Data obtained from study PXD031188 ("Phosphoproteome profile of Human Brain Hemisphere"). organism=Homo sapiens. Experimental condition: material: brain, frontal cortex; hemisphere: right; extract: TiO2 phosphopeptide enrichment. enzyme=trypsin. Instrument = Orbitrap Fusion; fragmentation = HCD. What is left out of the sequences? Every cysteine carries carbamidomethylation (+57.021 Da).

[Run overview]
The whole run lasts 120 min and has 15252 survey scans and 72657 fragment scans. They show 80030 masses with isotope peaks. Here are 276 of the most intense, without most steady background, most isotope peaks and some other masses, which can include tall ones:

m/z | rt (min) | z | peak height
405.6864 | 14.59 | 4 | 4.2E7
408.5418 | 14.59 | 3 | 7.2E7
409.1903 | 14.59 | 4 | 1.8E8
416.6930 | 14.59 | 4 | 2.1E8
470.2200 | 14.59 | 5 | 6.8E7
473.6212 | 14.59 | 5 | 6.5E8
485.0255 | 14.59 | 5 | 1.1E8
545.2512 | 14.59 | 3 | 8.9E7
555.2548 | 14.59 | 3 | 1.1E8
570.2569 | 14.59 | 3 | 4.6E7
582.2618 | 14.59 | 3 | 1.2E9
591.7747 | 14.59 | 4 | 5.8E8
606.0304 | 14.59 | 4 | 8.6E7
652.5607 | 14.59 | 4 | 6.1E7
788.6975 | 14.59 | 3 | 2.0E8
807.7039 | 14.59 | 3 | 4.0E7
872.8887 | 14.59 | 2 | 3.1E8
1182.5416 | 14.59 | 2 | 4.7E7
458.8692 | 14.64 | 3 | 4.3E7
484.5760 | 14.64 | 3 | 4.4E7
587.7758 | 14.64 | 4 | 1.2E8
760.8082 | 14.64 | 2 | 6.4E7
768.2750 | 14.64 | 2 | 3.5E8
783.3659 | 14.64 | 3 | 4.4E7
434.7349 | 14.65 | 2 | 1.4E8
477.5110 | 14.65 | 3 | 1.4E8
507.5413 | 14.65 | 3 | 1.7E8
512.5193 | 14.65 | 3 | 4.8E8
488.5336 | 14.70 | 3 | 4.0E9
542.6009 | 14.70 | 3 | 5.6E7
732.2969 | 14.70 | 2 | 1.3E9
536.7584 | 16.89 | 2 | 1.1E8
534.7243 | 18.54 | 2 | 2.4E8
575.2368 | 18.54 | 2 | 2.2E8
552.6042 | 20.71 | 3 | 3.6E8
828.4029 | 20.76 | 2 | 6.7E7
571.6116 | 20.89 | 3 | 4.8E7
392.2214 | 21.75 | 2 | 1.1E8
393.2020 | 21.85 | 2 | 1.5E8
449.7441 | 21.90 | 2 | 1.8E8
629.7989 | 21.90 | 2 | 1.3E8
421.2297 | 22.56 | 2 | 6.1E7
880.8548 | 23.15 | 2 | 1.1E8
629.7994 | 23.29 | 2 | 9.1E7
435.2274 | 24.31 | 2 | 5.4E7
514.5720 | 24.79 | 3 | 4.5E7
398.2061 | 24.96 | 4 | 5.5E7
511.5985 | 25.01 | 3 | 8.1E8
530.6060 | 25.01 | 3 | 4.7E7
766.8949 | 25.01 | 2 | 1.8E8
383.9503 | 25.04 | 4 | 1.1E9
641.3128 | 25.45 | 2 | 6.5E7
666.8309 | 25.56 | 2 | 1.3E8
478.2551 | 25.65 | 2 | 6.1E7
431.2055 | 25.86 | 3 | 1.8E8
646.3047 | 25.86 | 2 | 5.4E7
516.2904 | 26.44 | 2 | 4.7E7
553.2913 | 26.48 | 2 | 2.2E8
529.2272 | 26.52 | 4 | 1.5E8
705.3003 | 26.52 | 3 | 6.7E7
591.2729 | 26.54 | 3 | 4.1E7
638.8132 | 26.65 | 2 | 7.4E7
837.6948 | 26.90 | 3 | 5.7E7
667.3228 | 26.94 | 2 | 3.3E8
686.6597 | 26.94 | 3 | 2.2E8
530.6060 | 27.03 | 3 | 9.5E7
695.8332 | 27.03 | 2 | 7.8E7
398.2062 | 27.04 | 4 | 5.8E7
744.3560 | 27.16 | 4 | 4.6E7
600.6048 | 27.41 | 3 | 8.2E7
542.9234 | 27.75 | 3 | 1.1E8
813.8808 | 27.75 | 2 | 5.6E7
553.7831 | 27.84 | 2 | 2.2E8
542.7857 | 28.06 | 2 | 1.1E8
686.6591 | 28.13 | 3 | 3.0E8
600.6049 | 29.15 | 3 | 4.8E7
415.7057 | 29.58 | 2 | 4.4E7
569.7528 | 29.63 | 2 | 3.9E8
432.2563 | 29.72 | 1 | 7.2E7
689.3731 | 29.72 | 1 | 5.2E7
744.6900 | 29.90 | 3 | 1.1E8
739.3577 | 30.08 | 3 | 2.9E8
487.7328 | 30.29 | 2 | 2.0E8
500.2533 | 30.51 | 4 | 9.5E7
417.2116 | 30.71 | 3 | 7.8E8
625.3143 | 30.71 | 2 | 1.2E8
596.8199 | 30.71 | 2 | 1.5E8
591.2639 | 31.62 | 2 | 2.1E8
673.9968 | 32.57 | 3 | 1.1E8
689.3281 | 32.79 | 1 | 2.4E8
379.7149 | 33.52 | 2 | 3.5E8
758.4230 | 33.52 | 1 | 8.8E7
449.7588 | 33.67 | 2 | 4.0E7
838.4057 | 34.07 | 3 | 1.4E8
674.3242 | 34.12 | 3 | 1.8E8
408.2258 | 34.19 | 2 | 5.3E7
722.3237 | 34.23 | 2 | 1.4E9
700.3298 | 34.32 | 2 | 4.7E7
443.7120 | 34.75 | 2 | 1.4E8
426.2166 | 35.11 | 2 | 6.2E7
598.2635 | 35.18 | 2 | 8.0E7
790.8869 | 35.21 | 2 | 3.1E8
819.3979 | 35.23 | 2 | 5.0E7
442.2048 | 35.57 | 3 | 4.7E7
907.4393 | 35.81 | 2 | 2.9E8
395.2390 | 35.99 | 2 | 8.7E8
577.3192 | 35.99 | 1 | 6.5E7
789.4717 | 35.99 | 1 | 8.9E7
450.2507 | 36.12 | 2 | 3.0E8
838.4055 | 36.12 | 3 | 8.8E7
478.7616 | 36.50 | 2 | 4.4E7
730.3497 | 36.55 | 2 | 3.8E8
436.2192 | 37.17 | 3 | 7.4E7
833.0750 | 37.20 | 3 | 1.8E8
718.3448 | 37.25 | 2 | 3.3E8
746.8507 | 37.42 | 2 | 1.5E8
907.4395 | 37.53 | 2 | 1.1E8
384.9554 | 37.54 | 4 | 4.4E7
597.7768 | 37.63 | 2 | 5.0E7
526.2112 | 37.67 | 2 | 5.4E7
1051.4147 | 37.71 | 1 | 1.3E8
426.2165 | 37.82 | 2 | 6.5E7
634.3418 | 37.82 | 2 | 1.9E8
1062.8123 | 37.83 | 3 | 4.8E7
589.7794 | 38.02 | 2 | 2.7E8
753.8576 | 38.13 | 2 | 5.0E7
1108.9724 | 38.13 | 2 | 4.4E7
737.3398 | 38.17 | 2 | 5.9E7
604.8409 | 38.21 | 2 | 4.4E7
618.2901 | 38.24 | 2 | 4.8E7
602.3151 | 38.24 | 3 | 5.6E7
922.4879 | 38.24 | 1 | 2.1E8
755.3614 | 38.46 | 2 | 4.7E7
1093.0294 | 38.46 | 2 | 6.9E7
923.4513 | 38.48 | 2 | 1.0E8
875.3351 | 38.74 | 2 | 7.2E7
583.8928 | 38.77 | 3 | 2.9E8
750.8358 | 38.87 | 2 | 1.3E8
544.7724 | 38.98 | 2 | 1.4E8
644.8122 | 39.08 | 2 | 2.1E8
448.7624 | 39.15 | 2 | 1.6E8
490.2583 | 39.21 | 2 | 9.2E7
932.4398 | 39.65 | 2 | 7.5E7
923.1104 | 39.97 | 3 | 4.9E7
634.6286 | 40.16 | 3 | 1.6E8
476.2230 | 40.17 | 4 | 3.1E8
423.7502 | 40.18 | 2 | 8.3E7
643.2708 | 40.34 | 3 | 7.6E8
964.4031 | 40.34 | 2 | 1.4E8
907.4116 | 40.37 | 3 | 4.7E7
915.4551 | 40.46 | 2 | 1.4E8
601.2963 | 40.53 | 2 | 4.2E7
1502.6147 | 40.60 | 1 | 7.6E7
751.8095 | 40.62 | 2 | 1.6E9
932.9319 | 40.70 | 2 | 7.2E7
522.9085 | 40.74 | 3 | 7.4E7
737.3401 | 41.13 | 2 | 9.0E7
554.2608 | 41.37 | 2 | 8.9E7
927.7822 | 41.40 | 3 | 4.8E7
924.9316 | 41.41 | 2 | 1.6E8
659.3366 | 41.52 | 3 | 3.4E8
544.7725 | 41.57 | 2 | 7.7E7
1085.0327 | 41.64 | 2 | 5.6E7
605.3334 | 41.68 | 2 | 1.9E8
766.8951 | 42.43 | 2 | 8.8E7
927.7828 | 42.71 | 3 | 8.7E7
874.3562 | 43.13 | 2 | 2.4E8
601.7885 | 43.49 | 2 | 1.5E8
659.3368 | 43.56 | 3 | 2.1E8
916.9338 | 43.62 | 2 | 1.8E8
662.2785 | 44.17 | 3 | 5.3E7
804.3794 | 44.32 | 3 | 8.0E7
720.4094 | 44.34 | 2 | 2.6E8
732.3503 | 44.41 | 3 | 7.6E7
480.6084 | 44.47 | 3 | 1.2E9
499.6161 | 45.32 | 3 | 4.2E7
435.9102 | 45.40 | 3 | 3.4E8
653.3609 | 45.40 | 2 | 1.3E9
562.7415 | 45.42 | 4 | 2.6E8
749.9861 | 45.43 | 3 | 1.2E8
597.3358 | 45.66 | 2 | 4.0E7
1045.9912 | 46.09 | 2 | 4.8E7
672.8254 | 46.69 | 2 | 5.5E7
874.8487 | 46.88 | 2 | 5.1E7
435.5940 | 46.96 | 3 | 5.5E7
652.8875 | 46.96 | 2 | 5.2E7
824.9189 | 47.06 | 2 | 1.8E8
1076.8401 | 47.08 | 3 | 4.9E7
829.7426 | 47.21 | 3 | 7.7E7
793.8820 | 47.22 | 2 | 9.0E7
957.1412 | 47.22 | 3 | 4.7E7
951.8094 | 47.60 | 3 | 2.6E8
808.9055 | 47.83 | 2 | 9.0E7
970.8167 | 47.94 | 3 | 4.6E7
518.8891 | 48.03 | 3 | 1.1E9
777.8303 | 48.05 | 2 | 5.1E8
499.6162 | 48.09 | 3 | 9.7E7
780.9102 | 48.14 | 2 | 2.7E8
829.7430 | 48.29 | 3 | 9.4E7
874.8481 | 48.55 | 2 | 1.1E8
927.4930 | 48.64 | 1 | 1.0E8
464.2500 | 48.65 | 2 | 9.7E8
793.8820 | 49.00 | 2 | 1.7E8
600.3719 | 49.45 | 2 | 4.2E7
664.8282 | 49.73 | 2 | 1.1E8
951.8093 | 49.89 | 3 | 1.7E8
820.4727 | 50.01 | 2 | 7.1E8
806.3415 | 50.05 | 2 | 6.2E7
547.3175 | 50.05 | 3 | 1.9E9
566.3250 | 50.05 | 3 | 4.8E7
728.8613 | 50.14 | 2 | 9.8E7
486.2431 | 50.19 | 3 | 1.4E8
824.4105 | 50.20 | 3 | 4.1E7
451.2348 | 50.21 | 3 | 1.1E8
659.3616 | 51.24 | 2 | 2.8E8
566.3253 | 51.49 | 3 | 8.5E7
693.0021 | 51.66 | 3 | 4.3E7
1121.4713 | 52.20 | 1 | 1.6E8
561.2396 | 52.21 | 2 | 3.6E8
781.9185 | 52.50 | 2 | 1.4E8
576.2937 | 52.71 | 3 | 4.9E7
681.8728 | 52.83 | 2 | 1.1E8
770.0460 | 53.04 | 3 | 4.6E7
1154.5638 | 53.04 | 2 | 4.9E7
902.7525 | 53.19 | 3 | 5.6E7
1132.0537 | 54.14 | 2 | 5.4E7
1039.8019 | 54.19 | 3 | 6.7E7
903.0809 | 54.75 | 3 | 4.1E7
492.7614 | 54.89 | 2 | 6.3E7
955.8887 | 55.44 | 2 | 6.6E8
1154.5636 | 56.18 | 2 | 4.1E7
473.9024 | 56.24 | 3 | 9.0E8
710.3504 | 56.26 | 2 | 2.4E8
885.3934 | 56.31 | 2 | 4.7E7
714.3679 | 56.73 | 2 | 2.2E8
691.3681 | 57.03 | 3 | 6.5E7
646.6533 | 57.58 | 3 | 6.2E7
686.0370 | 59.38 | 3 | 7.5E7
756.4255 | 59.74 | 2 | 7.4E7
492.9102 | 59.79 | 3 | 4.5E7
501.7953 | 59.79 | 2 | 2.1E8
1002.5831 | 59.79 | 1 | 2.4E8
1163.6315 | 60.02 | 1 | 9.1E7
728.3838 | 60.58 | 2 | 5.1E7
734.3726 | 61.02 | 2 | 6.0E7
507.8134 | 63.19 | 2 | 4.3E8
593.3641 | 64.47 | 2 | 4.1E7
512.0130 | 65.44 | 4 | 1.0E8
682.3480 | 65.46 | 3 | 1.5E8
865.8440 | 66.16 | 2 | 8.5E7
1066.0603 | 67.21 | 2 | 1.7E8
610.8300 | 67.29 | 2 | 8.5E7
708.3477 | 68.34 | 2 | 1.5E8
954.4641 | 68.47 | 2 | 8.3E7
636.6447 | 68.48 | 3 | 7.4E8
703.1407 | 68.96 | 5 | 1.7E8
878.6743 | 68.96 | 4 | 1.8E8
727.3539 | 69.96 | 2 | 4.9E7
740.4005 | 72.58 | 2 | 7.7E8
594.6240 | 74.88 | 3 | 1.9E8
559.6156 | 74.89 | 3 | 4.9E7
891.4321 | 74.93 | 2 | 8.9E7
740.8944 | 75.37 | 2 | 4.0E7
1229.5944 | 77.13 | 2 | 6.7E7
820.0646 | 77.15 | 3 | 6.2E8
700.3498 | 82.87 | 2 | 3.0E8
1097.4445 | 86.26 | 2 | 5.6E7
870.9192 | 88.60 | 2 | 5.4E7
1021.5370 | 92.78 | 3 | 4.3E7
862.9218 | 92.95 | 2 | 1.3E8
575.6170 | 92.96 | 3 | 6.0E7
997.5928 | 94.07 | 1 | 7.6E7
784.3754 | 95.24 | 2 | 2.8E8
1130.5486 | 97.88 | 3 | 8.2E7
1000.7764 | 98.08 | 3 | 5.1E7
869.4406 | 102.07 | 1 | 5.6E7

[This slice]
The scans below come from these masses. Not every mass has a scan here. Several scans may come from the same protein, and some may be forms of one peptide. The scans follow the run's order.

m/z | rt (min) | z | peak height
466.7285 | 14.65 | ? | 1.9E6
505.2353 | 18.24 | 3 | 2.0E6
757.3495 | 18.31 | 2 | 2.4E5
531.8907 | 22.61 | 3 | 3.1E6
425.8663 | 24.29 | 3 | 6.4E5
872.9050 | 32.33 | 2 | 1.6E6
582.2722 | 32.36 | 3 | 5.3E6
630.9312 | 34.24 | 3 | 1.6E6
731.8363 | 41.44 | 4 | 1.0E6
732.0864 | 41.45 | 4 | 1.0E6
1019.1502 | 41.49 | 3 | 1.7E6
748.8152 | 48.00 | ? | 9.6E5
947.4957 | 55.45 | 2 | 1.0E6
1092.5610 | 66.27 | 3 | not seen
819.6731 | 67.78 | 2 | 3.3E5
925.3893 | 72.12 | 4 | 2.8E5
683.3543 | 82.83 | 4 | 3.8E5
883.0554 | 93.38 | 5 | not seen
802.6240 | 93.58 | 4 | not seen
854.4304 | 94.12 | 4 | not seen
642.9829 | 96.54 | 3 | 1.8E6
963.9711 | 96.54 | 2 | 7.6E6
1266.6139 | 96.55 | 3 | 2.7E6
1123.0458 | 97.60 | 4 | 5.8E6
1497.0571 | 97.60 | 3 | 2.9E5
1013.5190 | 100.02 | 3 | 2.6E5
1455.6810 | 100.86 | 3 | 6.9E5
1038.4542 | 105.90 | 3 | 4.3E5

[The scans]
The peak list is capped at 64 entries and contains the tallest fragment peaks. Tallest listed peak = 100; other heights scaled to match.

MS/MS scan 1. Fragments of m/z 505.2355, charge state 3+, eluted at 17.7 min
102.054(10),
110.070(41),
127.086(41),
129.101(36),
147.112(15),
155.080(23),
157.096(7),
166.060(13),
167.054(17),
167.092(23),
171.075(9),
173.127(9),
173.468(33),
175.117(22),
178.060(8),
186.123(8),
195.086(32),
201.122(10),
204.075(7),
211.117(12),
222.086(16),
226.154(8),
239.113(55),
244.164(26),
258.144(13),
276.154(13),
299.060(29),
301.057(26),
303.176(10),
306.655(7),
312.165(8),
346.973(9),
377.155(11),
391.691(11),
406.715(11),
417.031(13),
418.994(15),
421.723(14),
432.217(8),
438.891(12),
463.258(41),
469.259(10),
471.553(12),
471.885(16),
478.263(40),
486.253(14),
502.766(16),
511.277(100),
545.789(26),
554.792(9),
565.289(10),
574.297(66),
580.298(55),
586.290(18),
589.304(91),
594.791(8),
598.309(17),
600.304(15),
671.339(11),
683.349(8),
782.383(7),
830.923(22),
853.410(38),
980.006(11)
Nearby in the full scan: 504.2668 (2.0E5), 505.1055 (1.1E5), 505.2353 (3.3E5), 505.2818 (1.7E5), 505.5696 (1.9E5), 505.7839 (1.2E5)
ID: THSS(ph)PPRAPSSPGR
Estimated confidence: low
Lower-ranked matches: THS(ph)SPPRAPSSPGR (very low)
Same sequence; the site is what is uncertain.
From: Hepatic and glial cell adhesion molecule (HEPACAM, Q14CZ8)
Peak identities (best match):
- 175.117: y1
- 600.304: y6
- 671.339: y7
- 511.277: y10++
- 239.113: b2
- 312.165: y3-NH3
- 502.766: y10-NH3++
- 545.789: y11-H3PO4++
- 589.304: y12-H3PO4++
- 211.117: a2
- 110.070: Imm-H

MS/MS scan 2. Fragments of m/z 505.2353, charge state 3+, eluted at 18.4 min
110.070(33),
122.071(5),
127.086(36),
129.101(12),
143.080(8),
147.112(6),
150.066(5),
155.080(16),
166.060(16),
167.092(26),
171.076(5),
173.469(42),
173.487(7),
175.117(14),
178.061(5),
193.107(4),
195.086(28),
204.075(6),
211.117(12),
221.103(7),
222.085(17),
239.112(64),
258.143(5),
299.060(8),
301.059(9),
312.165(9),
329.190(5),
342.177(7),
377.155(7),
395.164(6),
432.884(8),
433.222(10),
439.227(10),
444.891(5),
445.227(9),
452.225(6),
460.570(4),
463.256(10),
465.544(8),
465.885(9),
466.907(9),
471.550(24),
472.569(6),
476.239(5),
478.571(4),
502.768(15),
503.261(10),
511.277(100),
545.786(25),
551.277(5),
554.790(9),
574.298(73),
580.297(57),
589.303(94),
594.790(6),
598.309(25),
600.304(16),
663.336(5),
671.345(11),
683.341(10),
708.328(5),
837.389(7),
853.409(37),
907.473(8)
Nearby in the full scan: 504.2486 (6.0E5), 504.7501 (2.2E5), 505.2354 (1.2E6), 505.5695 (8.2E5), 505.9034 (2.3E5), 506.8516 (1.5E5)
ID: THSS(ph)PPRAPSSPGR
Estimated confidence: high
Lower-ranked matches: THS(ph)SPPRAPSSPGR (very low)
Same sequence; the site is what is uncertain.
From: Hepatic and glial cell adhesion molecule (HEPACAM, Q14CZ8)
Peak identities (best match):
- 175.117: y1
- 329.190: y3
- 503.261: y5
- 600.304: y6
- 671.345: y7
- 511.277: y10++
- 471.550: y13+++
- 239.112: b2
- 312.165: y3-NH3
- 907.473: y9-NH3
- 502.768: y10-NH3++
- 545.786: y11-H3PO4++
- 589.303: y12-H3PO4++
- 221.103: b2-H2O
- 395.164: b4-H3PO4
- 211.117: a2
- 472.569: prec-H3PO4+++
- 127.086: int PG-CO
- 155.080: int PG
- 110.070: Imm-H

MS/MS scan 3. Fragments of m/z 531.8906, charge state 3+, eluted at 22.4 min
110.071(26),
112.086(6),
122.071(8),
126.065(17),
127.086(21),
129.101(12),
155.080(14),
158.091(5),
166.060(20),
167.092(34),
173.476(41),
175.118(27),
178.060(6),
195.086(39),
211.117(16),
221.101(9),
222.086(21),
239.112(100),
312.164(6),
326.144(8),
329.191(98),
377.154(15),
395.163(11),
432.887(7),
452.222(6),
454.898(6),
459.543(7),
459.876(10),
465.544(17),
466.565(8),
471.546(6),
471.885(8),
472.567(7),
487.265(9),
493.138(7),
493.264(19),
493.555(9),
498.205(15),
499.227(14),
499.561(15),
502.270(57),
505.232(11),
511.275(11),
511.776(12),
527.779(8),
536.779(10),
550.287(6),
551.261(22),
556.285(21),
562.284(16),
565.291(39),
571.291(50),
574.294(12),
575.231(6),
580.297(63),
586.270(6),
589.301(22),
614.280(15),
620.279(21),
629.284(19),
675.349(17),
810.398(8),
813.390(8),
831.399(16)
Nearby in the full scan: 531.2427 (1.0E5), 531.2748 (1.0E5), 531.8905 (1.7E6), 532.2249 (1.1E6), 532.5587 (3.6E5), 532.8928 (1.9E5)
Against scan 2, the neutral mass is about 79.97 Da heavier. Shared peaks include scan 2's b2, y1 and y3. Moved by the same mass, divided by the ion's charge: scan 2's y10++ to 551.261, y13+++ to 498.205.
ID: THSS(ph)PPRAPSS(ph)PGR
Estimated confidence: low
Lower-ranked matches: THSS(ph)PPRAPS(ph)SPGR (very low)
Same sequence; the site is what is uncertain.
From: Hepatic and glial cell adhesion molecule (HEPACAM, Q14CZ8)
Peak identities (best match):
- 175.118: y1
- 329.191: y3
- 551.261: y10++
- 498.205: y13+++
- 239.112: b2
- 326.144: b3
- 493.138: b4
- 158.091: y1-NH3
- 312.164: y3-NH3
- 502.270: y10-H3PO4++
- 629.284: y12-H3PO4++
- 221.101: b2-H2O
- 395.163: b4-H3PO4
- 211.117: a2
- 499.227: prec-H3PO4+++
- 110.071: Imm-H
- 112.086: Imm-R-NH3
- 499.561: prec-H3PO4+++ 13C

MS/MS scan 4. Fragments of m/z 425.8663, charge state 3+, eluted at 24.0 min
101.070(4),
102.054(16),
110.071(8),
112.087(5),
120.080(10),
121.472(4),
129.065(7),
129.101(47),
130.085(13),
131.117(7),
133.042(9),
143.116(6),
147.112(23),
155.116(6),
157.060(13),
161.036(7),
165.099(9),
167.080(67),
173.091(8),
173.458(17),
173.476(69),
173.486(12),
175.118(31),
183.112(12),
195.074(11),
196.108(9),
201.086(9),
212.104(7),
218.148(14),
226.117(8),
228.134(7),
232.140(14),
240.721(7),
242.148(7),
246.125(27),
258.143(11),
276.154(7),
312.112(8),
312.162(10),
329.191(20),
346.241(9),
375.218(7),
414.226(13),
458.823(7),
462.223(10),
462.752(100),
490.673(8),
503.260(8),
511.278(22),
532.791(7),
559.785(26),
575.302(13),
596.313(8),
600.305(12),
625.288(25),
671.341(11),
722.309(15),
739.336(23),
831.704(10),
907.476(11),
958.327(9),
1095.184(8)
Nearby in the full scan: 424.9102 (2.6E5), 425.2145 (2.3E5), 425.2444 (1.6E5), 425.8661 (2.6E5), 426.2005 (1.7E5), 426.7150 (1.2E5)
Against scan 2, the neutral mass is about 238.11 Da lighter. The peaks in common include that scan's y1, y3, y5, y6, y7 and y10++.
ID: SS(ph)PPRAPSSPGR
Estimated confidence: moderate
Lower-ranked matches: S(ph)SPPRAPSSPGR (very low)
Same sequence; the site is what is uncertain.
From: Hepatic and glial cell adhesion molecule (HEPACAM, Q14CZ8)
Peak identities (best match):
- 175.118: y1
- 232.140: y2
- 329.191: y3
- 165.099: y3++
- 503.260: y5
- 600.305: y6
- 671.341: y7
- 414.226: y8++
- 462.752: y9++
- 511.278: y10++
- 312.162: y3-NH3
- 907.476: y9-NH3
- 157.060: b2-H3PO4
- 596.313: int PRAPSS
- 112.087: Imm-R-NH3

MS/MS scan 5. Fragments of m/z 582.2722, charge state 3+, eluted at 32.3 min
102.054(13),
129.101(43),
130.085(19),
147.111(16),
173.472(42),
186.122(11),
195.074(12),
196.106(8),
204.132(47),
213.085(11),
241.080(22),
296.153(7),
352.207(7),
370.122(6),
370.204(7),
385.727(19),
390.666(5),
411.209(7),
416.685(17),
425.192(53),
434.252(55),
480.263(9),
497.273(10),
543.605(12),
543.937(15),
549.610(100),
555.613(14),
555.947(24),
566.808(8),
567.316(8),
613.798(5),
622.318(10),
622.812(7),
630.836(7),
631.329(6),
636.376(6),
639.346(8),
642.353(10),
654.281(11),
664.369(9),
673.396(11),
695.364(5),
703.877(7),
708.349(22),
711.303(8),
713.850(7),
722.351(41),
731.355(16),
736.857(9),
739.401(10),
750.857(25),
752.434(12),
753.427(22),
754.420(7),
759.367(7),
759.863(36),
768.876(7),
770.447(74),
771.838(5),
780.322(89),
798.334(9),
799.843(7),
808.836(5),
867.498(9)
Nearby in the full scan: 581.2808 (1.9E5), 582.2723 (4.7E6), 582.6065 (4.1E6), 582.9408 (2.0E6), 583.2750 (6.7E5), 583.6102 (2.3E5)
ID: (pyro)-QEEQRGS(ph)PPLRAEGK
Estimated confidence: very high
From: Ganglioside-induced differentiation-associated protein 1 (GDAP1, Q8TB36)
Peak identities:
- 147.111: y1
- 204.132: y2
- 673.396: y6
- 770.447: y7
- 385.727: y7++
- 867.498: y8
- 434.252: y8++
- 241.080: b2
- 370.122: b3
- 654.281: b5
- 711.303: b6
- 799.843: b14++
- 129.101: y1-H2O
- 130.085: y1-NH3
- 186.122: y2-H2O
- 752.434: y7-H2O
- 753.427: y7-NH3
- 497.273: y10-H3PO4++
- 639.346: y12-H3PO4++
- 703.877: y13-H3PO4++
- 780.322: b7-H3PO4
- 390.666: b7-H3PO4++
- 722.351: b13-H3PO4++
- 750.857: b14-H3PO4++
- 213.085: a2
- 549.610: prec-H3PO4+++
- 664.369: int PPLRAE
- 102.054: Imm-E

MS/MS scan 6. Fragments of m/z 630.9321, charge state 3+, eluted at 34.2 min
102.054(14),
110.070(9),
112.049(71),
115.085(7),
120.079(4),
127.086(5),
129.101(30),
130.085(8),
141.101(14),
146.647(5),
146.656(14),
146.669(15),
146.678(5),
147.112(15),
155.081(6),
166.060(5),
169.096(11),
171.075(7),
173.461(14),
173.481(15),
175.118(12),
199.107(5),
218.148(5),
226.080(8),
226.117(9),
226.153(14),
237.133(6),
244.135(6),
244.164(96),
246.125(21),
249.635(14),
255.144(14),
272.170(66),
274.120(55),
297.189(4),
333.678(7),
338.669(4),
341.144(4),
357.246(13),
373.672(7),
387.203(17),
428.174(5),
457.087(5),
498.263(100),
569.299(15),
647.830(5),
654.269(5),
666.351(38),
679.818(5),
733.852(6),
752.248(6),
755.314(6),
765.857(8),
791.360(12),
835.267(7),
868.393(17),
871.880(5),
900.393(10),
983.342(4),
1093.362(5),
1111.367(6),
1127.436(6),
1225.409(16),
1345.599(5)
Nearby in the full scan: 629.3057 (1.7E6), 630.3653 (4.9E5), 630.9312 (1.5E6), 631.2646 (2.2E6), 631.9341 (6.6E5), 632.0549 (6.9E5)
ID: DKDS(ph)PETEENPAPEPR
Estimated confidence: very high
From: Hepatic and glial cell adhesion molecule (HEPACAM, Q14CZ8)
Peak identities:
- 175.118: y1
- 272.170: y2
- 498.263: y4
- 249.635: y4++
- 569.299: y5
- 666.351: y6
- 333.678: y6++
- 752.248: b6
- 1111.367: b9
- 1225.409: b10
- 255.144: y2-NH3
- 226.117: b2-H2O
- 341.144: b3-H2O
- 171.075: b3-H2O++
- 428.174: b4-H3PO4
- 654.269: b6-H3PO4
- 755.314: b7-H3PO4
- 1093.362: b9-H2O
- 1127.436: b10-H3PO4
- 102.054: Imm-E

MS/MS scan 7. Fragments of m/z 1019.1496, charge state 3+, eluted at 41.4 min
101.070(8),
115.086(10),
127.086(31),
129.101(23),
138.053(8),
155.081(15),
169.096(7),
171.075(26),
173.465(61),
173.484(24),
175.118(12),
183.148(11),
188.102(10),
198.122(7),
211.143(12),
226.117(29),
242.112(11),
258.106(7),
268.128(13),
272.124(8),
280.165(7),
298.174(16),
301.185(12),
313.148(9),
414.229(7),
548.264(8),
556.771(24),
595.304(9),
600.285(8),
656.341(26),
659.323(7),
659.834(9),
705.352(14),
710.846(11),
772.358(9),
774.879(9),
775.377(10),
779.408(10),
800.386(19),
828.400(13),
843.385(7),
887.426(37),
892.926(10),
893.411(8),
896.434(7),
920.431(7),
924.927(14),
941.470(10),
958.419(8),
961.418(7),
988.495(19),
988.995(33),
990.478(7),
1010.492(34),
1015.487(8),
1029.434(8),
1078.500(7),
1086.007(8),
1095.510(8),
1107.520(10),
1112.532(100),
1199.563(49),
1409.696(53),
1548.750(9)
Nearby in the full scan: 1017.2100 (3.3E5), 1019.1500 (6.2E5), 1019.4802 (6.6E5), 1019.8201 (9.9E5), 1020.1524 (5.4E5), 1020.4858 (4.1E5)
ID: SGSPSQQRLS(ph)PQGQQPLSPQSGSPQQQR
Estimated confidence: high
From: Synapsin-3 (SYN3, O14994)
Peak identities:
- 175.118: y1
- 656.341: y5
- 800.386: y7
- 887.426: y8
- 1015.487: y9
- 1112.532: y10
- 556.771: y10++
- 1199.563: y11
- 600.285: y11++
- 1409.696: y13
- 705.352: y13++
- 941.470: b9
- 1095.510: y10-NH3
- 548.264: y10-NH3++
- 1010.492: b10-H3PO4
- 710.846: b14-H3PO4++
- 1548.750: b15-H3PO4
- 774.879: b15-H3PO4++
- 183.148: int PL-CO
- 198.122: int PQ-CO
- 211.143: int PL
- 226.117: int PQ
- 242.112: int GSP
- 272.124: int SPS
- 280.165: int PLS-H2O
- 298.174: int PLS
- 313.148: int PSQ
- 101.070: Imm-Q
- 775.377: b15-H3PO4++ 13C

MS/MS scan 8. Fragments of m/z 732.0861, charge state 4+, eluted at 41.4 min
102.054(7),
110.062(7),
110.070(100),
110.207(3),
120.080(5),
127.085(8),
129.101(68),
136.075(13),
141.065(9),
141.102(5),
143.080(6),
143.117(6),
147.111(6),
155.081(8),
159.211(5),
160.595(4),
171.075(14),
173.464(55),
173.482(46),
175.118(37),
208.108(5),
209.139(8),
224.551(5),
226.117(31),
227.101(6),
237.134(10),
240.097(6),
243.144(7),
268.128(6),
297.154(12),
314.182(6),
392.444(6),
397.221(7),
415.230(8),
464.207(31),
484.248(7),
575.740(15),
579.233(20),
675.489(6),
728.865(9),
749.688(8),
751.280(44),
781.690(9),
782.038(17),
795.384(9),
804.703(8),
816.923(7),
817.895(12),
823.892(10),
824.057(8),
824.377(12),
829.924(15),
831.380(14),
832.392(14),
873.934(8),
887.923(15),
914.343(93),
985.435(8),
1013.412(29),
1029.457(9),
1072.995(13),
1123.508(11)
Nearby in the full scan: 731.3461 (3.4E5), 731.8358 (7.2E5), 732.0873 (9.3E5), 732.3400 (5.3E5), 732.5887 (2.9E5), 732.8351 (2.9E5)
ID: ANKTS(ph)PTSGEGARPGGIIHVYGDDSSDR selected as M+1
Estimated confidence: moderate
From: C-Jun-amino-terminal kinase-interacting protein 3 (MAPK8IP3, Q9UPT6), if the peptide is right
Peak identities:
- 175.118: y1
- 464.207: y4
- 579.233: y5
- 751.280: y7
- 914.343: y8
- 1013.412: y9
- 575.740: y10++
- 1072.995: y21++
- 1123.508: y22++
- 314.182: b3
- 415.230: b4
- 831.380: b17++
- 887.923: b18++
- 297.154: b3-NH3
- 397.221: b4-H2O
- 484.248: b5-H3PO4
- 127.085: int PG-CO
- 155.081: int PG
- 209.139: int HV-CO
- 237.134: int HV
- 243.144: int NK
- 102.054: Imm-E
- 110.070: Imm-H
- 136.075: Imm-Y

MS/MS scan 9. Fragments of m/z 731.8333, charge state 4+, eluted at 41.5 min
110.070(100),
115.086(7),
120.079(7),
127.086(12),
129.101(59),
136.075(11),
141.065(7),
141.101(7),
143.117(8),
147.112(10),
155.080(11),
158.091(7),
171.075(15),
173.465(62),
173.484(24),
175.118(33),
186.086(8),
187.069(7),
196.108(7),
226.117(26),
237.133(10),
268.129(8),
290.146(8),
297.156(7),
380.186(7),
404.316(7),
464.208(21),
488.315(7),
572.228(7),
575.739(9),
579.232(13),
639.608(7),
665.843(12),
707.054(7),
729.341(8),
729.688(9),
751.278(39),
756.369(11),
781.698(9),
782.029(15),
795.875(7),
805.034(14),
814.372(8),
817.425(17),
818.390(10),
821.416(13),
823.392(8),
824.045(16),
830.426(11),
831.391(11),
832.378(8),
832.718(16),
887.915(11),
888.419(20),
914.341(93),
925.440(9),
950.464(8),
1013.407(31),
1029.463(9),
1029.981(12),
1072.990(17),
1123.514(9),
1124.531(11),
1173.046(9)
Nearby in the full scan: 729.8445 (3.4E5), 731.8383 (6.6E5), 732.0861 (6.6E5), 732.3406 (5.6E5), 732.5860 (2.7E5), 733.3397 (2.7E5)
ID: ANKTS(ph)PTSGEGARPGGIIHVYGDDSSDR
Estimated confidence: moderate
Lower-ranked matches: ANKT(ph)SPTSGEGARPGGIIHVYGDDSSDR (very low)
Same sequence; the site is what is uncertain.
From: C-Jun-amino-terminal kinase-interacting protein 3 (MAPK8IP3, Q9UPT6)
Peak identities (best match):
- 175.118: y1
- 290.146: y2
- 464.208: y4
- 579.232: y5
- 751.278: y7
- 914.341: y8
- 1013.407: y9
- 575.739: y10++
- 1029.463: y20++
- 1072.990: y21++
- 1123.514: y22++
- 781.698: y23+++
- 186.086: b2
- 831.391: b17++
- 887.915: b18++
- 297.156: b3-NH3
- 158.091: a2
- 127.086: int PG-CO
- 155.080: int PG
- 187.069: int GE
- 237.133: int HV
- 110.070: Imm-H
- 136.075: Imm-Y
- 782.029: y23+++ 13C
- 888.419: b18++ 13C

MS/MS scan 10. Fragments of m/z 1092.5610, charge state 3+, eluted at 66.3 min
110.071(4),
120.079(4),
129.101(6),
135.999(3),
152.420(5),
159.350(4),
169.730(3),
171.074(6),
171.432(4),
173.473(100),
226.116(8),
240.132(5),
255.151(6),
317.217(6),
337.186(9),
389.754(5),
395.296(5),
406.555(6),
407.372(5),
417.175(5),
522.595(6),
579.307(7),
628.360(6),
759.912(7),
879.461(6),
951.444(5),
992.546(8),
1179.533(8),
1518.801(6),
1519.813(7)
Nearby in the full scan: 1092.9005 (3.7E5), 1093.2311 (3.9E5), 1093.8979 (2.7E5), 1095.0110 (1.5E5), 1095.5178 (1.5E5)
ID: NSAAATS(ph)PKGTLPPAALEPQTTVIHNPVDGIK
Estimated confidence: low
Lower-ranked matches: NS(ph)AAATSPKGTLPPAALEPQTTVIHNPVDGIK (very low); NSAAAT(ph)SPKGTLPPAALEPQTTVIHNPVDGIK (very low)
Same sequence; the site is what is uncertain.
From: Calcium/calmodulin-dependent protein kinase type II subunit beta (CAMK2B, Q13554), if the peptide is right
Peak identities (best match):
- 317.217: y3
- 628.360: y6
- 879.461: y8
- 992.546: y9
- 759.912: y14++
- 1179.533: b12
- 129.101: y1-H2O
- 110.071: Imm-H

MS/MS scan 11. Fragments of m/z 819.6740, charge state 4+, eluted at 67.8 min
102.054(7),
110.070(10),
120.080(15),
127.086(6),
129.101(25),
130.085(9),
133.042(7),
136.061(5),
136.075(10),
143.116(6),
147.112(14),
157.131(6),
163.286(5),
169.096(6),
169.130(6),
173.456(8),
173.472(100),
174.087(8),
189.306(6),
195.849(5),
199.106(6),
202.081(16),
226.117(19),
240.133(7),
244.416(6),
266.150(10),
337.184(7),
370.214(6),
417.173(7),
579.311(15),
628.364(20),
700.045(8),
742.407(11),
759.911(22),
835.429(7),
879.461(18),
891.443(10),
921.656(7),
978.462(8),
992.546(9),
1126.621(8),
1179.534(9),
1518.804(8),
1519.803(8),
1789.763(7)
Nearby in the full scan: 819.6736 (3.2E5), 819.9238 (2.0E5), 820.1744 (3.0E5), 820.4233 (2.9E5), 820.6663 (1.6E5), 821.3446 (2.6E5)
ID: NSAAATS(ph)PKGTLPPAALEPQTTVIHNPVDGIK
Estimated confidence: moderate
Lower-ranked matches: NSAAATSPKGT(ph)LPPAALEPQTTVIHNPVDGIK (very low); NSAAAT(ph)SPKGTLPPAALEPQTTVIHNPVDGIK (very low)
Same sequence; the site is what is uncertain.
From: Calcium/calmodulin-dependent protein kinase type II subunit beta (CAMK2B, Q13554)
Peak identities (best match):
- 147.112: y1
- 628.364: y6
- 742.407: y7
- 879.461: y8
- 992.546: y9
- 759.911: y14++
- 202.081: b2
- 1179.534: b12
- 129.101: y1-H2O
- 130.085: y1-NH3
- 174.087: a2
- 240.133: int PAA
- 266.150: int PPA
- 337.184: int PPAA
- 579.311: int PPAALE
- 102.054: Imm-E
- 110.070: Imm-H

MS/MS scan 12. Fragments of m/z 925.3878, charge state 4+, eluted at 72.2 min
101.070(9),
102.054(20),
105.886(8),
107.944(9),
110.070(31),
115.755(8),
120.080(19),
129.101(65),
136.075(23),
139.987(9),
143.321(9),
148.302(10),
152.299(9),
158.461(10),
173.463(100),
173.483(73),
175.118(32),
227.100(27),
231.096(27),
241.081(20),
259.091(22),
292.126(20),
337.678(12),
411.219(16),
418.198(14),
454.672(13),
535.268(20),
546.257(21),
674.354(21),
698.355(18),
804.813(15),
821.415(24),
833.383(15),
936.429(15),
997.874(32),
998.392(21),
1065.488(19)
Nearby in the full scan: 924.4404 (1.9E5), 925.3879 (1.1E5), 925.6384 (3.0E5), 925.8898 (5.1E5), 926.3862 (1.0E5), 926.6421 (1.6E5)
ID: EEIDKFGIHVYQFPECDS(ph)DEDEDFKQQDR
Estimated confidence: high
From: Septin-5 (SEPTIN5, Q99719)
Peak identities:
- 175.118: y1
- 418.198: y3
- 546.257: y4
- 674.354: y5
- 337.678: y5++
- 821.415: y6
- 411.219: y6++
- 936.429: y7
- 1065.488: y8
- 259.091: b2
- 535.268: b9++
- 804.813: y13-H3PO4++
- 997.874: y16-H3PO4++
- 241.081: b2-H2O
- 102.054: a1
- 231.096: a2
- 227.100: int PE
- 292.126: int YQ
- 101.070: Imm-Q
- 110.070: Imm-H
- 120.080: Imm-F
- 136.075: Imm-Y

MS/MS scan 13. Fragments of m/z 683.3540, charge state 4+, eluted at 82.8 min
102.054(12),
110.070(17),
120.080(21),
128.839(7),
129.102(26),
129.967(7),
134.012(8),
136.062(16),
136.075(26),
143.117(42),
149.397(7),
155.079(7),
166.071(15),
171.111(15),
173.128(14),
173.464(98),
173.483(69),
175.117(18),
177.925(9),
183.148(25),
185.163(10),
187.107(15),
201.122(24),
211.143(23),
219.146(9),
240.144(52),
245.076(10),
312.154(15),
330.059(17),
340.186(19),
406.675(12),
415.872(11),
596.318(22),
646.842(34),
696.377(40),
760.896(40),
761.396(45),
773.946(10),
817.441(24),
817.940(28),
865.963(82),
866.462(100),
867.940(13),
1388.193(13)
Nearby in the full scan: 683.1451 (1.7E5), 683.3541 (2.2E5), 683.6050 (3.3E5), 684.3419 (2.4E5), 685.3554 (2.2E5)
ID: GIEDEQDLVPLEVTGVVFHYRSAR selected as M+1
Estimated confidence: high
From: Neurocan core protein (NCAN, O14594)
Peak identities:
- 175.117: y1
- 596.318: y10++
- 646.842: y11++
- 696.377: y12++
- 760.896: y13++
- 817.441: y14++
- 865.963: y15++
- 171.111: b2
- 143.117: a2
- 340.186: int PLE
- 102.054: Imm-E
- 110.070: Imm-H
- 120.080: Imm-F
- 136.075: Imm-Y
- 761.396: y13++ 13C
- 817.940: y14++ 13C
- 866.462: y15++ 13C

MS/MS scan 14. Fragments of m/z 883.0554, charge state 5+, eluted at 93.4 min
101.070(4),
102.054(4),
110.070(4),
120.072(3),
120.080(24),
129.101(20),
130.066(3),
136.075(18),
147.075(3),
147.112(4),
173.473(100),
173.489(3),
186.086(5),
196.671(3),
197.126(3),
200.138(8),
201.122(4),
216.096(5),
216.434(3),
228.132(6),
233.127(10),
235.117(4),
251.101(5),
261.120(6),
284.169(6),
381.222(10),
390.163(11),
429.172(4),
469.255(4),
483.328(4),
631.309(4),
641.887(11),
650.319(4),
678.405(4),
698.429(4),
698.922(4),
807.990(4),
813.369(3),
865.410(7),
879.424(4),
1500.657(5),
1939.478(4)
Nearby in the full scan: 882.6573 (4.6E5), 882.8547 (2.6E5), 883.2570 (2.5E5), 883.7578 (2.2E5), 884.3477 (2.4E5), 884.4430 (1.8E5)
ID: AAKVIKTLTEINIAFLPYESQVYSLDSADSFQSFYSPHK selected as M+3
Estimated confidence: low
From: Syntaxin-binding protein 1 (STXBP1, P61764), if the peptide is right
Peak identities:
- 147.112: y1
- 284.169: y2
- 381.222: y3
- 631.309: y5
- 865.410: y7
- 1500.657: y13
- 483.328: b5
- 641.887: b12++
- 698.429: b13++
- 129.101: y1-H2O
- 390.163: int PYE
- 101.070: Imm-Q
- 102.054: Imm-E
- 110.070: Imm-H
- 120.080: Imm-F
- 136.075: Imm-Y

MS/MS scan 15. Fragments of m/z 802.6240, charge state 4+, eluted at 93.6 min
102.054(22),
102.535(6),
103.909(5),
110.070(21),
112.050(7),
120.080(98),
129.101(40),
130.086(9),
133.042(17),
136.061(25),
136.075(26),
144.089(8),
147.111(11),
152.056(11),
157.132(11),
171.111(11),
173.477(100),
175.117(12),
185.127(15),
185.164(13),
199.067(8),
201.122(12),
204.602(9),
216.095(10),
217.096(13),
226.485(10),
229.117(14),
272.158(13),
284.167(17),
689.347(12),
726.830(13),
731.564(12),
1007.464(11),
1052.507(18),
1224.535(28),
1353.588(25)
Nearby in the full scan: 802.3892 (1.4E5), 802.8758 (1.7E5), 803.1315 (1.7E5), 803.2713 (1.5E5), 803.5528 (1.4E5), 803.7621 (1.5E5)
ID: ATKLEQEFTECFSAIVEGDSFEEIYHK
Estimated confidence: high
From: Disks large homolog 4 (DLG4, P78352)
Peak identities:
- 147.111: y1
- 284.167: y2
- 689.347: y5
- 1052.507: y8
- 1224.535: y10
- 1353.588: y11
- 726.830: y12++
- 272.158: b5++
- 129.101: y1-H2O
- 130.086: y1-NH3
- 157.132: int AI-CO
- 185.127: int AI
- 201.122: int VE-CO
- 229.117: int VE
- 102.054: Imm-E
- 110.070: Imm-H
- 120.080: Imm-F
- 133.042: Imm-C(cam)
- 136.075: Imm-Y

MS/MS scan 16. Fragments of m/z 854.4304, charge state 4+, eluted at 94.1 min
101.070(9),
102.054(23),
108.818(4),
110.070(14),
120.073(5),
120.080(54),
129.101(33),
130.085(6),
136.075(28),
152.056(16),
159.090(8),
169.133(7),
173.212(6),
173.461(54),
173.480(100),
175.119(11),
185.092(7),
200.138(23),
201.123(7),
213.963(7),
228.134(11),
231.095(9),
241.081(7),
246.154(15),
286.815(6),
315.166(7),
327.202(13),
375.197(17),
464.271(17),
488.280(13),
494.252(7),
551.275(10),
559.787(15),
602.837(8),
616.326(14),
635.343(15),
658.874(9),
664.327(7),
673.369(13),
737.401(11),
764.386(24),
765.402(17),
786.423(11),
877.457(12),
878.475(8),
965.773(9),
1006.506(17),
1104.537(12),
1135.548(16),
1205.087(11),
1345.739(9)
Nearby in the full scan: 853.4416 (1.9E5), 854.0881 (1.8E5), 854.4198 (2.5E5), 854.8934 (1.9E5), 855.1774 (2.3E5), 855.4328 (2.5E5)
ID: GRLHPDLQSNLLQVDSEFTEEEIEFLEAR
Estimated confidence: high
From: Glutathione hydrolase 7 (GGT7, Q9UJ14)
Peak identities:
- 175.119: y1
- 246.154: y2
- 375.197: y3
- 488.280: y4
- 635.343: y5
- 764.386: y6
- 877.457: y7
- 1006.506: y8
- 1135.548: y9
- 464.271: b4
- 559.787: b10++
- 616.326: b11++
- 786.423: b14++
- 1205.087: b21++
- 494.252: b9-NH3++
- 551.275: b10-NH3++
- 878.475: b16-H2O++
- 315.166: int SNL
- 101.070: Imm-Q
- 102.054: Imm-E
- 110.070: Imm-H
- 120.080: Imm-F

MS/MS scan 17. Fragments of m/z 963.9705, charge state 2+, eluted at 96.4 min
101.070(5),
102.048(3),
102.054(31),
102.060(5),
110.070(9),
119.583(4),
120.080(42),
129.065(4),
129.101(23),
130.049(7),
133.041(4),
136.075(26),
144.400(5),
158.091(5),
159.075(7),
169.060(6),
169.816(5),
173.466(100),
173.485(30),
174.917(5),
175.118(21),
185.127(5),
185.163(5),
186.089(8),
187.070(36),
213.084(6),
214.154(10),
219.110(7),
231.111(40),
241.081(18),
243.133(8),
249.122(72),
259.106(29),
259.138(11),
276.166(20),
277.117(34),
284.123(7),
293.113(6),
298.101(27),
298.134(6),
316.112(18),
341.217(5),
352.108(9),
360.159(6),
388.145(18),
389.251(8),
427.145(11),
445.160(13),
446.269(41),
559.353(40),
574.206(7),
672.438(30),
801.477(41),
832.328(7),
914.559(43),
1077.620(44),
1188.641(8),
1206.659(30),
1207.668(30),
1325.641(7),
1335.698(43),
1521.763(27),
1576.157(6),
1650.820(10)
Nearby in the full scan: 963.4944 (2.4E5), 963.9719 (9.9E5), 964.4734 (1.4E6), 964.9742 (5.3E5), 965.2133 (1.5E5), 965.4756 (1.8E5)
ID: EFEGEEEYLEILGITR
Estimated confidence: very high
From: Limbic system-associated membrane protein (LSAMP, Q13449)
Peak identities:
- 175.118: y1
- 276.166: y2
- 389.251: y3
- 446.269: y4
- 559.353: y5
- 672.438: y6
- 801.477: y7
- 914.559: y8
- 1077.620: y9
- 1206.659: y10
- 1335.698: y11
- 1521.763: y13
- 1650.820: y14
- 277.117: b2
- 158.091: y1-NH3
- 259.138: y2-NH3
- 1188.641: y10-H2O
- 259.106: b2-H2O
- 388.145: b3-H2O
- 445.160: b4-H2O
- 574.206: b5-H2O
- 102.054: a1
- 249.122: a2
- 159.075: int EG-CO
- 169.060: int EG-H2O
- 187.070: int EG
- 243.133: int LE
- 293.113: int EY
- 298.101: int EGE-H2O
- 316.112: int EGE
- 120.080: Imm-F
- 136.075: Imm-Y
- 1207.668: y10 13C

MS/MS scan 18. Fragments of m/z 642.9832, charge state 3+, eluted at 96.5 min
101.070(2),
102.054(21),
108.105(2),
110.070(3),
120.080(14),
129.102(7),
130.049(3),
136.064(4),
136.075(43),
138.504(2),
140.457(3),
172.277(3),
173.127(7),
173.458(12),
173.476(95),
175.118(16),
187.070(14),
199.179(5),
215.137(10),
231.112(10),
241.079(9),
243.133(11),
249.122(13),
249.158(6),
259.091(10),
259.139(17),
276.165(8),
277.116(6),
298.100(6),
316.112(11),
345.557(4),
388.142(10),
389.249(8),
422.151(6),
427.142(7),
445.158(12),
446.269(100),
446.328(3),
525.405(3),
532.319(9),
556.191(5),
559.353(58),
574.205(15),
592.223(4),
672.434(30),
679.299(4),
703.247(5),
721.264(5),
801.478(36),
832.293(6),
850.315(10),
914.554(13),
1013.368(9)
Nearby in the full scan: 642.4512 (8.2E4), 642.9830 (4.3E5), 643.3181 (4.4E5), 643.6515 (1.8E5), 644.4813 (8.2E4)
Same neutral mass as scan 17, at another charge and at about the same time. Shared peaks include scan 17's y1, y2, y3, y4, y5, y6, y7 and y8.
ID: EFEGEEEYLEILGITR
Estimated confidence: very high
From: Limbic system-associated membrane protein (LSAMP, Q13449)
Peak identities:
- 175.118: y1
- 276.165: y2
- 389.249: y3
- 446.269: y4
- 559.353: y5
- 672.434: y6
- 801.478: y7
- 914.554: y8
- 277.116: b2
- 592.223: b5
- 721.264: b6
- 1013.368: b8
- 259.139: y2-NH3
- 574.205: b5-H2O
- 703.247: b6-H2O
- 832.293: b7-H2O
- 102.054: a1
- 249.122: a2
- 187.070: int EG
- 215.137: int IT
- 241.079: int EE-H2O
- 243.133: int LE
- 259.091: int EE
- 298.100: int EGE-H2O
- 316.112: int EGE
- 422.151: int EEY
- 120.080: Imm-F
- 136.075: Imm-Y

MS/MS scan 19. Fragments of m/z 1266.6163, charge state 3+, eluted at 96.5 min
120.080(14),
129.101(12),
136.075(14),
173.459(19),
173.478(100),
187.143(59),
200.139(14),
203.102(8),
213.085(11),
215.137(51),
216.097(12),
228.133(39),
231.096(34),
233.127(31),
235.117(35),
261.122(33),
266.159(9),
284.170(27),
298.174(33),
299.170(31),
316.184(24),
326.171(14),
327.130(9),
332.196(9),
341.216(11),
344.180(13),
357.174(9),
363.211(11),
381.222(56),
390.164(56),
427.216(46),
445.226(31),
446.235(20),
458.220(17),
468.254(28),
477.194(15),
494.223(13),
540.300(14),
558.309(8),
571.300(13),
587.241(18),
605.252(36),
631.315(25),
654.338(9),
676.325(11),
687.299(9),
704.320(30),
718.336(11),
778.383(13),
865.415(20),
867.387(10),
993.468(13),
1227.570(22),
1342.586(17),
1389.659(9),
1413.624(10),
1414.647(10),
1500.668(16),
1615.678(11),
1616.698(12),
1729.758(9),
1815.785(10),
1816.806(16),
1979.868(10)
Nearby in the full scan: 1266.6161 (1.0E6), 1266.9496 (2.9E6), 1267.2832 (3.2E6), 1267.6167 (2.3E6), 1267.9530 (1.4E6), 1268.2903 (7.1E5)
ID: TLTEINIAFLPYESQVYSLDSADSFQSFYSPHK
Estimated confidence: very high
From: Syntaxin-binding protein 1 (STXBP1, P61764)
Peak identities:
- 284.170: y2
- 381.222: y3
- 468.254: y4
- 631.315: y5
- 778.383: y6
- 865.415: y7
- 993.468: y8
- 1227.570: y10
- 1342.586: y11
- 1413.624: y12
- 1500.668: y13
- 1615.678: y14
- 215.137: b2
- 316.184: b3
- 445.226: b4
- 558.309: b5
- 129.101: y1-H2O
- 266.159: y2-H2O
- 363.211: y3-H2O
- 298.174: b3-H2O
- 427.216: b4-H2O
- 540.300: b5-H2O
- 654.338: b6-H2O
- 187.143: a2
- 200.139: int IN-CO
- 203.102: int TE-CO
- 213.085: int TE-H2O
- 216.097: int SQ
- 228.133: int IN
- 231.096: int TE
- 233.127: int PY-CO
- 235.117: int PH
- 261.122: int PY
- 299.170: int NIA
- 326.171: int LTE-H2O
- 332.196: int IAF
- 341.216: int INI
- 344.180: int LTE
- 357.174: int EIN
- 390.164: int PYE
- 446.235: int NIAF
- 458.220: int TEIN
- 477.194: int PYES
- 605.252: int PYESQ
- 704.320: int PYESQV
- 120.080: Imm-F
- 136.075: Imm-Y

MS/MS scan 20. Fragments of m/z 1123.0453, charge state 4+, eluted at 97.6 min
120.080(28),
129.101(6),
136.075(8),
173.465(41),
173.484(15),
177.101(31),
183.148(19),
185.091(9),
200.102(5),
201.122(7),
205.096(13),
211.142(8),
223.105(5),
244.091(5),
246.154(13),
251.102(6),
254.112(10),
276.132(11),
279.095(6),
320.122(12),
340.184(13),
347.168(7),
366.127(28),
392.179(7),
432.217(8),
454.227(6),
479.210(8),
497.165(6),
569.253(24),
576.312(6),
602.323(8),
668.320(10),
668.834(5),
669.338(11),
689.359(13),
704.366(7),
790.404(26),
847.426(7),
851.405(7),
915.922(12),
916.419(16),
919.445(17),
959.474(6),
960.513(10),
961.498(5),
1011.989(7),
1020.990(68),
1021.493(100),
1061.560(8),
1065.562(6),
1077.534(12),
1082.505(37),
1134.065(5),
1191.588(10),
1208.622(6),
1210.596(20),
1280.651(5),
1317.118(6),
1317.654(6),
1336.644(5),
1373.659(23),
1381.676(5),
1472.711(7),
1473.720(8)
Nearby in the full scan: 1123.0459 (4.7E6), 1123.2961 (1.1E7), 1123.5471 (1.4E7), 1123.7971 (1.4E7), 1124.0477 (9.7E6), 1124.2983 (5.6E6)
ID: GFDPSSPVLHELTFQAMSYDLLPIENDVYKYETSGIGEAR
Estimated confidence: high
From: Syntaxin-binding protein 1 (STXBP1, P61764)
Peak identities:
- 246.154: y2
- 432.217: y4
- 602.323: y6
- 689.359: y7
- 790.404: y8
- 919.445: y9
- 1082.505: y10
- 1210.596: y11
- 1373.659: y12
- 851.405: y15++
- 915.922: y16++
- 1020.990: y18++
- 1077.534: y19++
- 1134.065: y20++
- 1191.588: y21++
- 205.096: b2
- 320.122: b3
- 1011.989: y18-H2O++
- 177.101: a2
- 183.148: int LP-CO
- 185.091: int PS
- 200.102: int QA
- 211.142: int LP
- 223.105: int SY-CO
- 244.091: int EN
- 251.102: int SY
- 276.132: int FQ
- 279.095: int YD
- 340.184: int PIE
- 347.168: int FQA
- 366.127: int SYD
- 392.179: int YDL
- 454.227: int PIEN
- 479.210: int SYDL
- 497.165: int MSYD
- 569.253: int PIEND
- 576.312: int PVLHE
- 668.320: int PIENDV
- 120.080: Imm-F
- 136.075: Imm-Y
- 916.419: y16++ 13C
- 1021.493: y18++ 13C

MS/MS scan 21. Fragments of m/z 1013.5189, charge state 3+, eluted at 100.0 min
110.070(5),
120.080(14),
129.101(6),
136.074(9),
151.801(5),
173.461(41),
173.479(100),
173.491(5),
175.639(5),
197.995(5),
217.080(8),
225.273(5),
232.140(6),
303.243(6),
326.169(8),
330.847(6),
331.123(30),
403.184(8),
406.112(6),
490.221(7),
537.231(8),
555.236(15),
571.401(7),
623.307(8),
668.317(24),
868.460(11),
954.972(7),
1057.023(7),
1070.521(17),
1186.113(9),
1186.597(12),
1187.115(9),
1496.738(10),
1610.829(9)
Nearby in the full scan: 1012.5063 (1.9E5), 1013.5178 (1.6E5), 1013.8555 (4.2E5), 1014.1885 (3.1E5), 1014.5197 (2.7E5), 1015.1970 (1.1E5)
ID: (pyro)-QITDNIFLTTAEVIAQQVSDKHLEEGR
Estimated confidence: high
From: NADP-dependent malic enzyme (ME1, P48163)
Peak identities:
- 232.140: y2
- 490.221: y4
- 868.460: y7
- 1070.521: y9
- 1496.738: y13
- 1186.113: y21++
- 326.169: b3
- 555.236: b5
- 668.317: b6
- 537.231: b5-H2O
- 331.123: int TDN
- 110.070: Imm-H
- 120.080: Imm-F

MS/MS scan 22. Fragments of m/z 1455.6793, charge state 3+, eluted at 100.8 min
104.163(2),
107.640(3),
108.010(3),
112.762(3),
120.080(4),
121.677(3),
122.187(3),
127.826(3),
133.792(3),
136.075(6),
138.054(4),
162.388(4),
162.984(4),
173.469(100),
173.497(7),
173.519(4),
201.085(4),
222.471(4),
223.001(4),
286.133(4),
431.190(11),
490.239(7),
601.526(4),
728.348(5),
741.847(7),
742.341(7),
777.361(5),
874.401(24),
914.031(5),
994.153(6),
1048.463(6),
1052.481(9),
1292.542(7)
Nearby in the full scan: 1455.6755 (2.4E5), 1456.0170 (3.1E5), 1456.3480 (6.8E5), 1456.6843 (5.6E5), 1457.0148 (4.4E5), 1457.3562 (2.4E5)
ID: VADEAFYKQPFADVIGYVAAEEAFVNDIDESSPGTEWER
Estimated confidence: low
From: Isoform 3 of Clathrin light chain A (CLTA, P09496-3), if the peptide is right
Peak identities:
- 490.239: y3
- 777.361: y6
- 874.401: y7
- 1048.463: y9
- 1292.542: y11
- 741.847: b13++
- 431.190: int PFAD
- 120.080: Imm-F
- 136.075: Imm-Y

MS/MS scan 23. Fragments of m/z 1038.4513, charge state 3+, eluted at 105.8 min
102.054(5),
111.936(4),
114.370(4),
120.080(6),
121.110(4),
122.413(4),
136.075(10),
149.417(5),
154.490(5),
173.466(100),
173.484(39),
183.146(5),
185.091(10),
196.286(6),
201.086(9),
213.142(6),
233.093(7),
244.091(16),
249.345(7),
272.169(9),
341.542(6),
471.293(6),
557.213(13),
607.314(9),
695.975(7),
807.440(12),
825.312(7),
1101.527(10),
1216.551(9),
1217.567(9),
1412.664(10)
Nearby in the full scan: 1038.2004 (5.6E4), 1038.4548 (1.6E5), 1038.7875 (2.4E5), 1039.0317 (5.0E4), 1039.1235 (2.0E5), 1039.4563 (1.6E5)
ID: (ac)-AAENEASQESALGAYS(ph)PVDYMSITSFPR
Estimated confidence: low
Lower-ranked matches: (ac)-AAENEASQESALGAY(ph)SPVDYMSITSFPR (very low); (ac)-AAENEAS(ph)QESALGAYSPVDYMSITSFPR (very low); (ac)-AAENEASQES(ph)ALGAYSPVDYMSITSFPR (very low)
Same sequence; the site is what is uncertain.
From: Glutathione hydrolase 7 (GGT7, Q9UJ14)
Peak identities (best match):
- 272.169: y2
- 607.314: y5
- 1101.527: y9
- 1216.551: y10
- 1412.664: y12
- 185.091: b2
- 557.213: b5
- 102.054: Imm-E
- 120.080: Imm-F
- 136.075: Imm-Y

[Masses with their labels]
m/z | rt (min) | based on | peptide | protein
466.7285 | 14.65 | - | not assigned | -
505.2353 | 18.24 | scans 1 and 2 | THSS(ph)PPRAPSSPGR (site uncertain) | HEPACAM
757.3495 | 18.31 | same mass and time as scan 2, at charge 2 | THSS(ph)PPRAPSSPGR (site uncertain) | HEPACAM
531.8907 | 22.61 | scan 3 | THSS(ph)PPRAPSS(ph)PGR (site uncertain) | HEPACAM
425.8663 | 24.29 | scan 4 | SS(ph)PPRAPSSPGR (site uncertain) | HEPACAM
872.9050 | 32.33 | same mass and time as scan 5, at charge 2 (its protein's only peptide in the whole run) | (pyro)-QEEQRGS(ph)PPLRAEGK | GDAP1 (rests on one peptide)
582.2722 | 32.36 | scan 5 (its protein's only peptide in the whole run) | (pyro)-QEEQRGS(ph)PPLRAEGK | GDAP1 (rests on one peptide)
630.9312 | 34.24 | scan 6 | DKDS(ph)PETEENPAPEPR | HEPACAM
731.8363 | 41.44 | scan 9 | ANKTS(ph)PTSGEGARPGGIIHVYGDDSSDR (site uncertain) | MAPK8IP3
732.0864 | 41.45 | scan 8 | ANKTS(ph)PTSGEGARPGGIIHVYGDDSSDR selected as M+1 (uncertain) | MAPK8IP3, if the peptide is right
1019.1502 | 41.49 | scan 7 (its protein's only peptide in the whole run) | SGSPSQQRLS(ph)PQGQQPLSPQSGSPQQQR | SYN3 (rests on one peptide)
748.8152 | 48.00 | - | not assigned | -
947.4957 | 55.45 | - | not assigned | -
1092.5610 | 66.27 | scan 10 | NSAAATS(ph)PKGTLPPAALEPQTTVIHNPVDGIK (only a guess) | CAMK2B, if the peptide is right
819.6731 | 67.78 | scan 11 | NSAAATS(ph)PKGTLPPAALEPQTTVIHNPVDGIK (site uncertain) | CAMK2B
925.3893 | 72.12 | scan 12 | EEIDKFGIHVYQFPECDS(ph)DEDEDFKQQDR | SEPTIN5
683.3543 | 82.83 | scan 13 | GIEDEQDLVPLEVTGVVFHYRSAR selected as M+1 | NCAN
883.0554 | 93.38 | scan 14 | AAKVIKTLTEINIAFLPYESQVYSLDSADSFQSFYSPHK selected as M+3 (uncertain) | STXBP1, if the peptide is right
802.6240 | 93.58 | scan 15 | ATKLEQEFTECFSAIVEGDSFEEIYHK | DLG4
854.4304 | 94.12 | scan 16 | GRLHPDLQSNLLQVDSEFTEEEIEFLEAR | GGT7
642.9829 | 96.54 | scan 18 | EFEGEEEYLEILGITR | LSAMP
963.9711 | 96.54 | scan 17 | EFEGEEEYLEILGITR | LSAMP
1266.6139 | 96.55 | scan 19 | TLTEINIAFLPYESQVYSLDSADSFQSFYSPHK | STXBP1
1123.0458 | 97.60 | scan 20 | GFDPSSPVLHELTFQAMSYDLLPIENDVYKYETSGIGEAR | STXBP1
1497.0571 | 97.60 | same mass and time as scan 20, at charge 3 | GFDPSSPVLHELTFQAMSYDLLPIENDVYKYETSGIGEAR | STXBP1
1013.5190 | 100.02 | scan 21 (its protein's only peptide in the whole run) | (pyro)-QITDNIFLTTAEVIAQQVSDKHLEEGR | ME1 (rests on one peptide)
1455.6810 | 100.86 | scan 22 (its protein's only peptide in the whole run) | VADEAFYKQPFADVIGYVAAEEAFVNDIDESSPGTEWER (uncertain) | CLTA, if the peptide is right (rests on one peptide)
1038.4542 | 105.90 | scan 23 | (ac)-AAENEASQESALGAYS(ph)PVDYMSITSFPR (site uncertain) | GGT7

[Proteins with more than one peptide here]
- Scans 1, 2, 3, 4 and 6: 3 peptides of Hepatic and glial cell adhesion molecule (HEPACAM, Q14CZ8). These scans cover residues 315-330 and 374-387 of its 416 residues.
- Scans 16 and 23: 2 peptides of Glutathione hydrolase 7 (GGT7, Q9UJ14). These scans cover residues 2-29 and 594-622 of its 662 residues.
- Scans 19 and 20: 2 peptides of Syntaxin-binding protein 1 (STXBP1, P61764). These scans cover residues 129-161 and 236-275 of its 594 residues. Scan 14 may belong here too.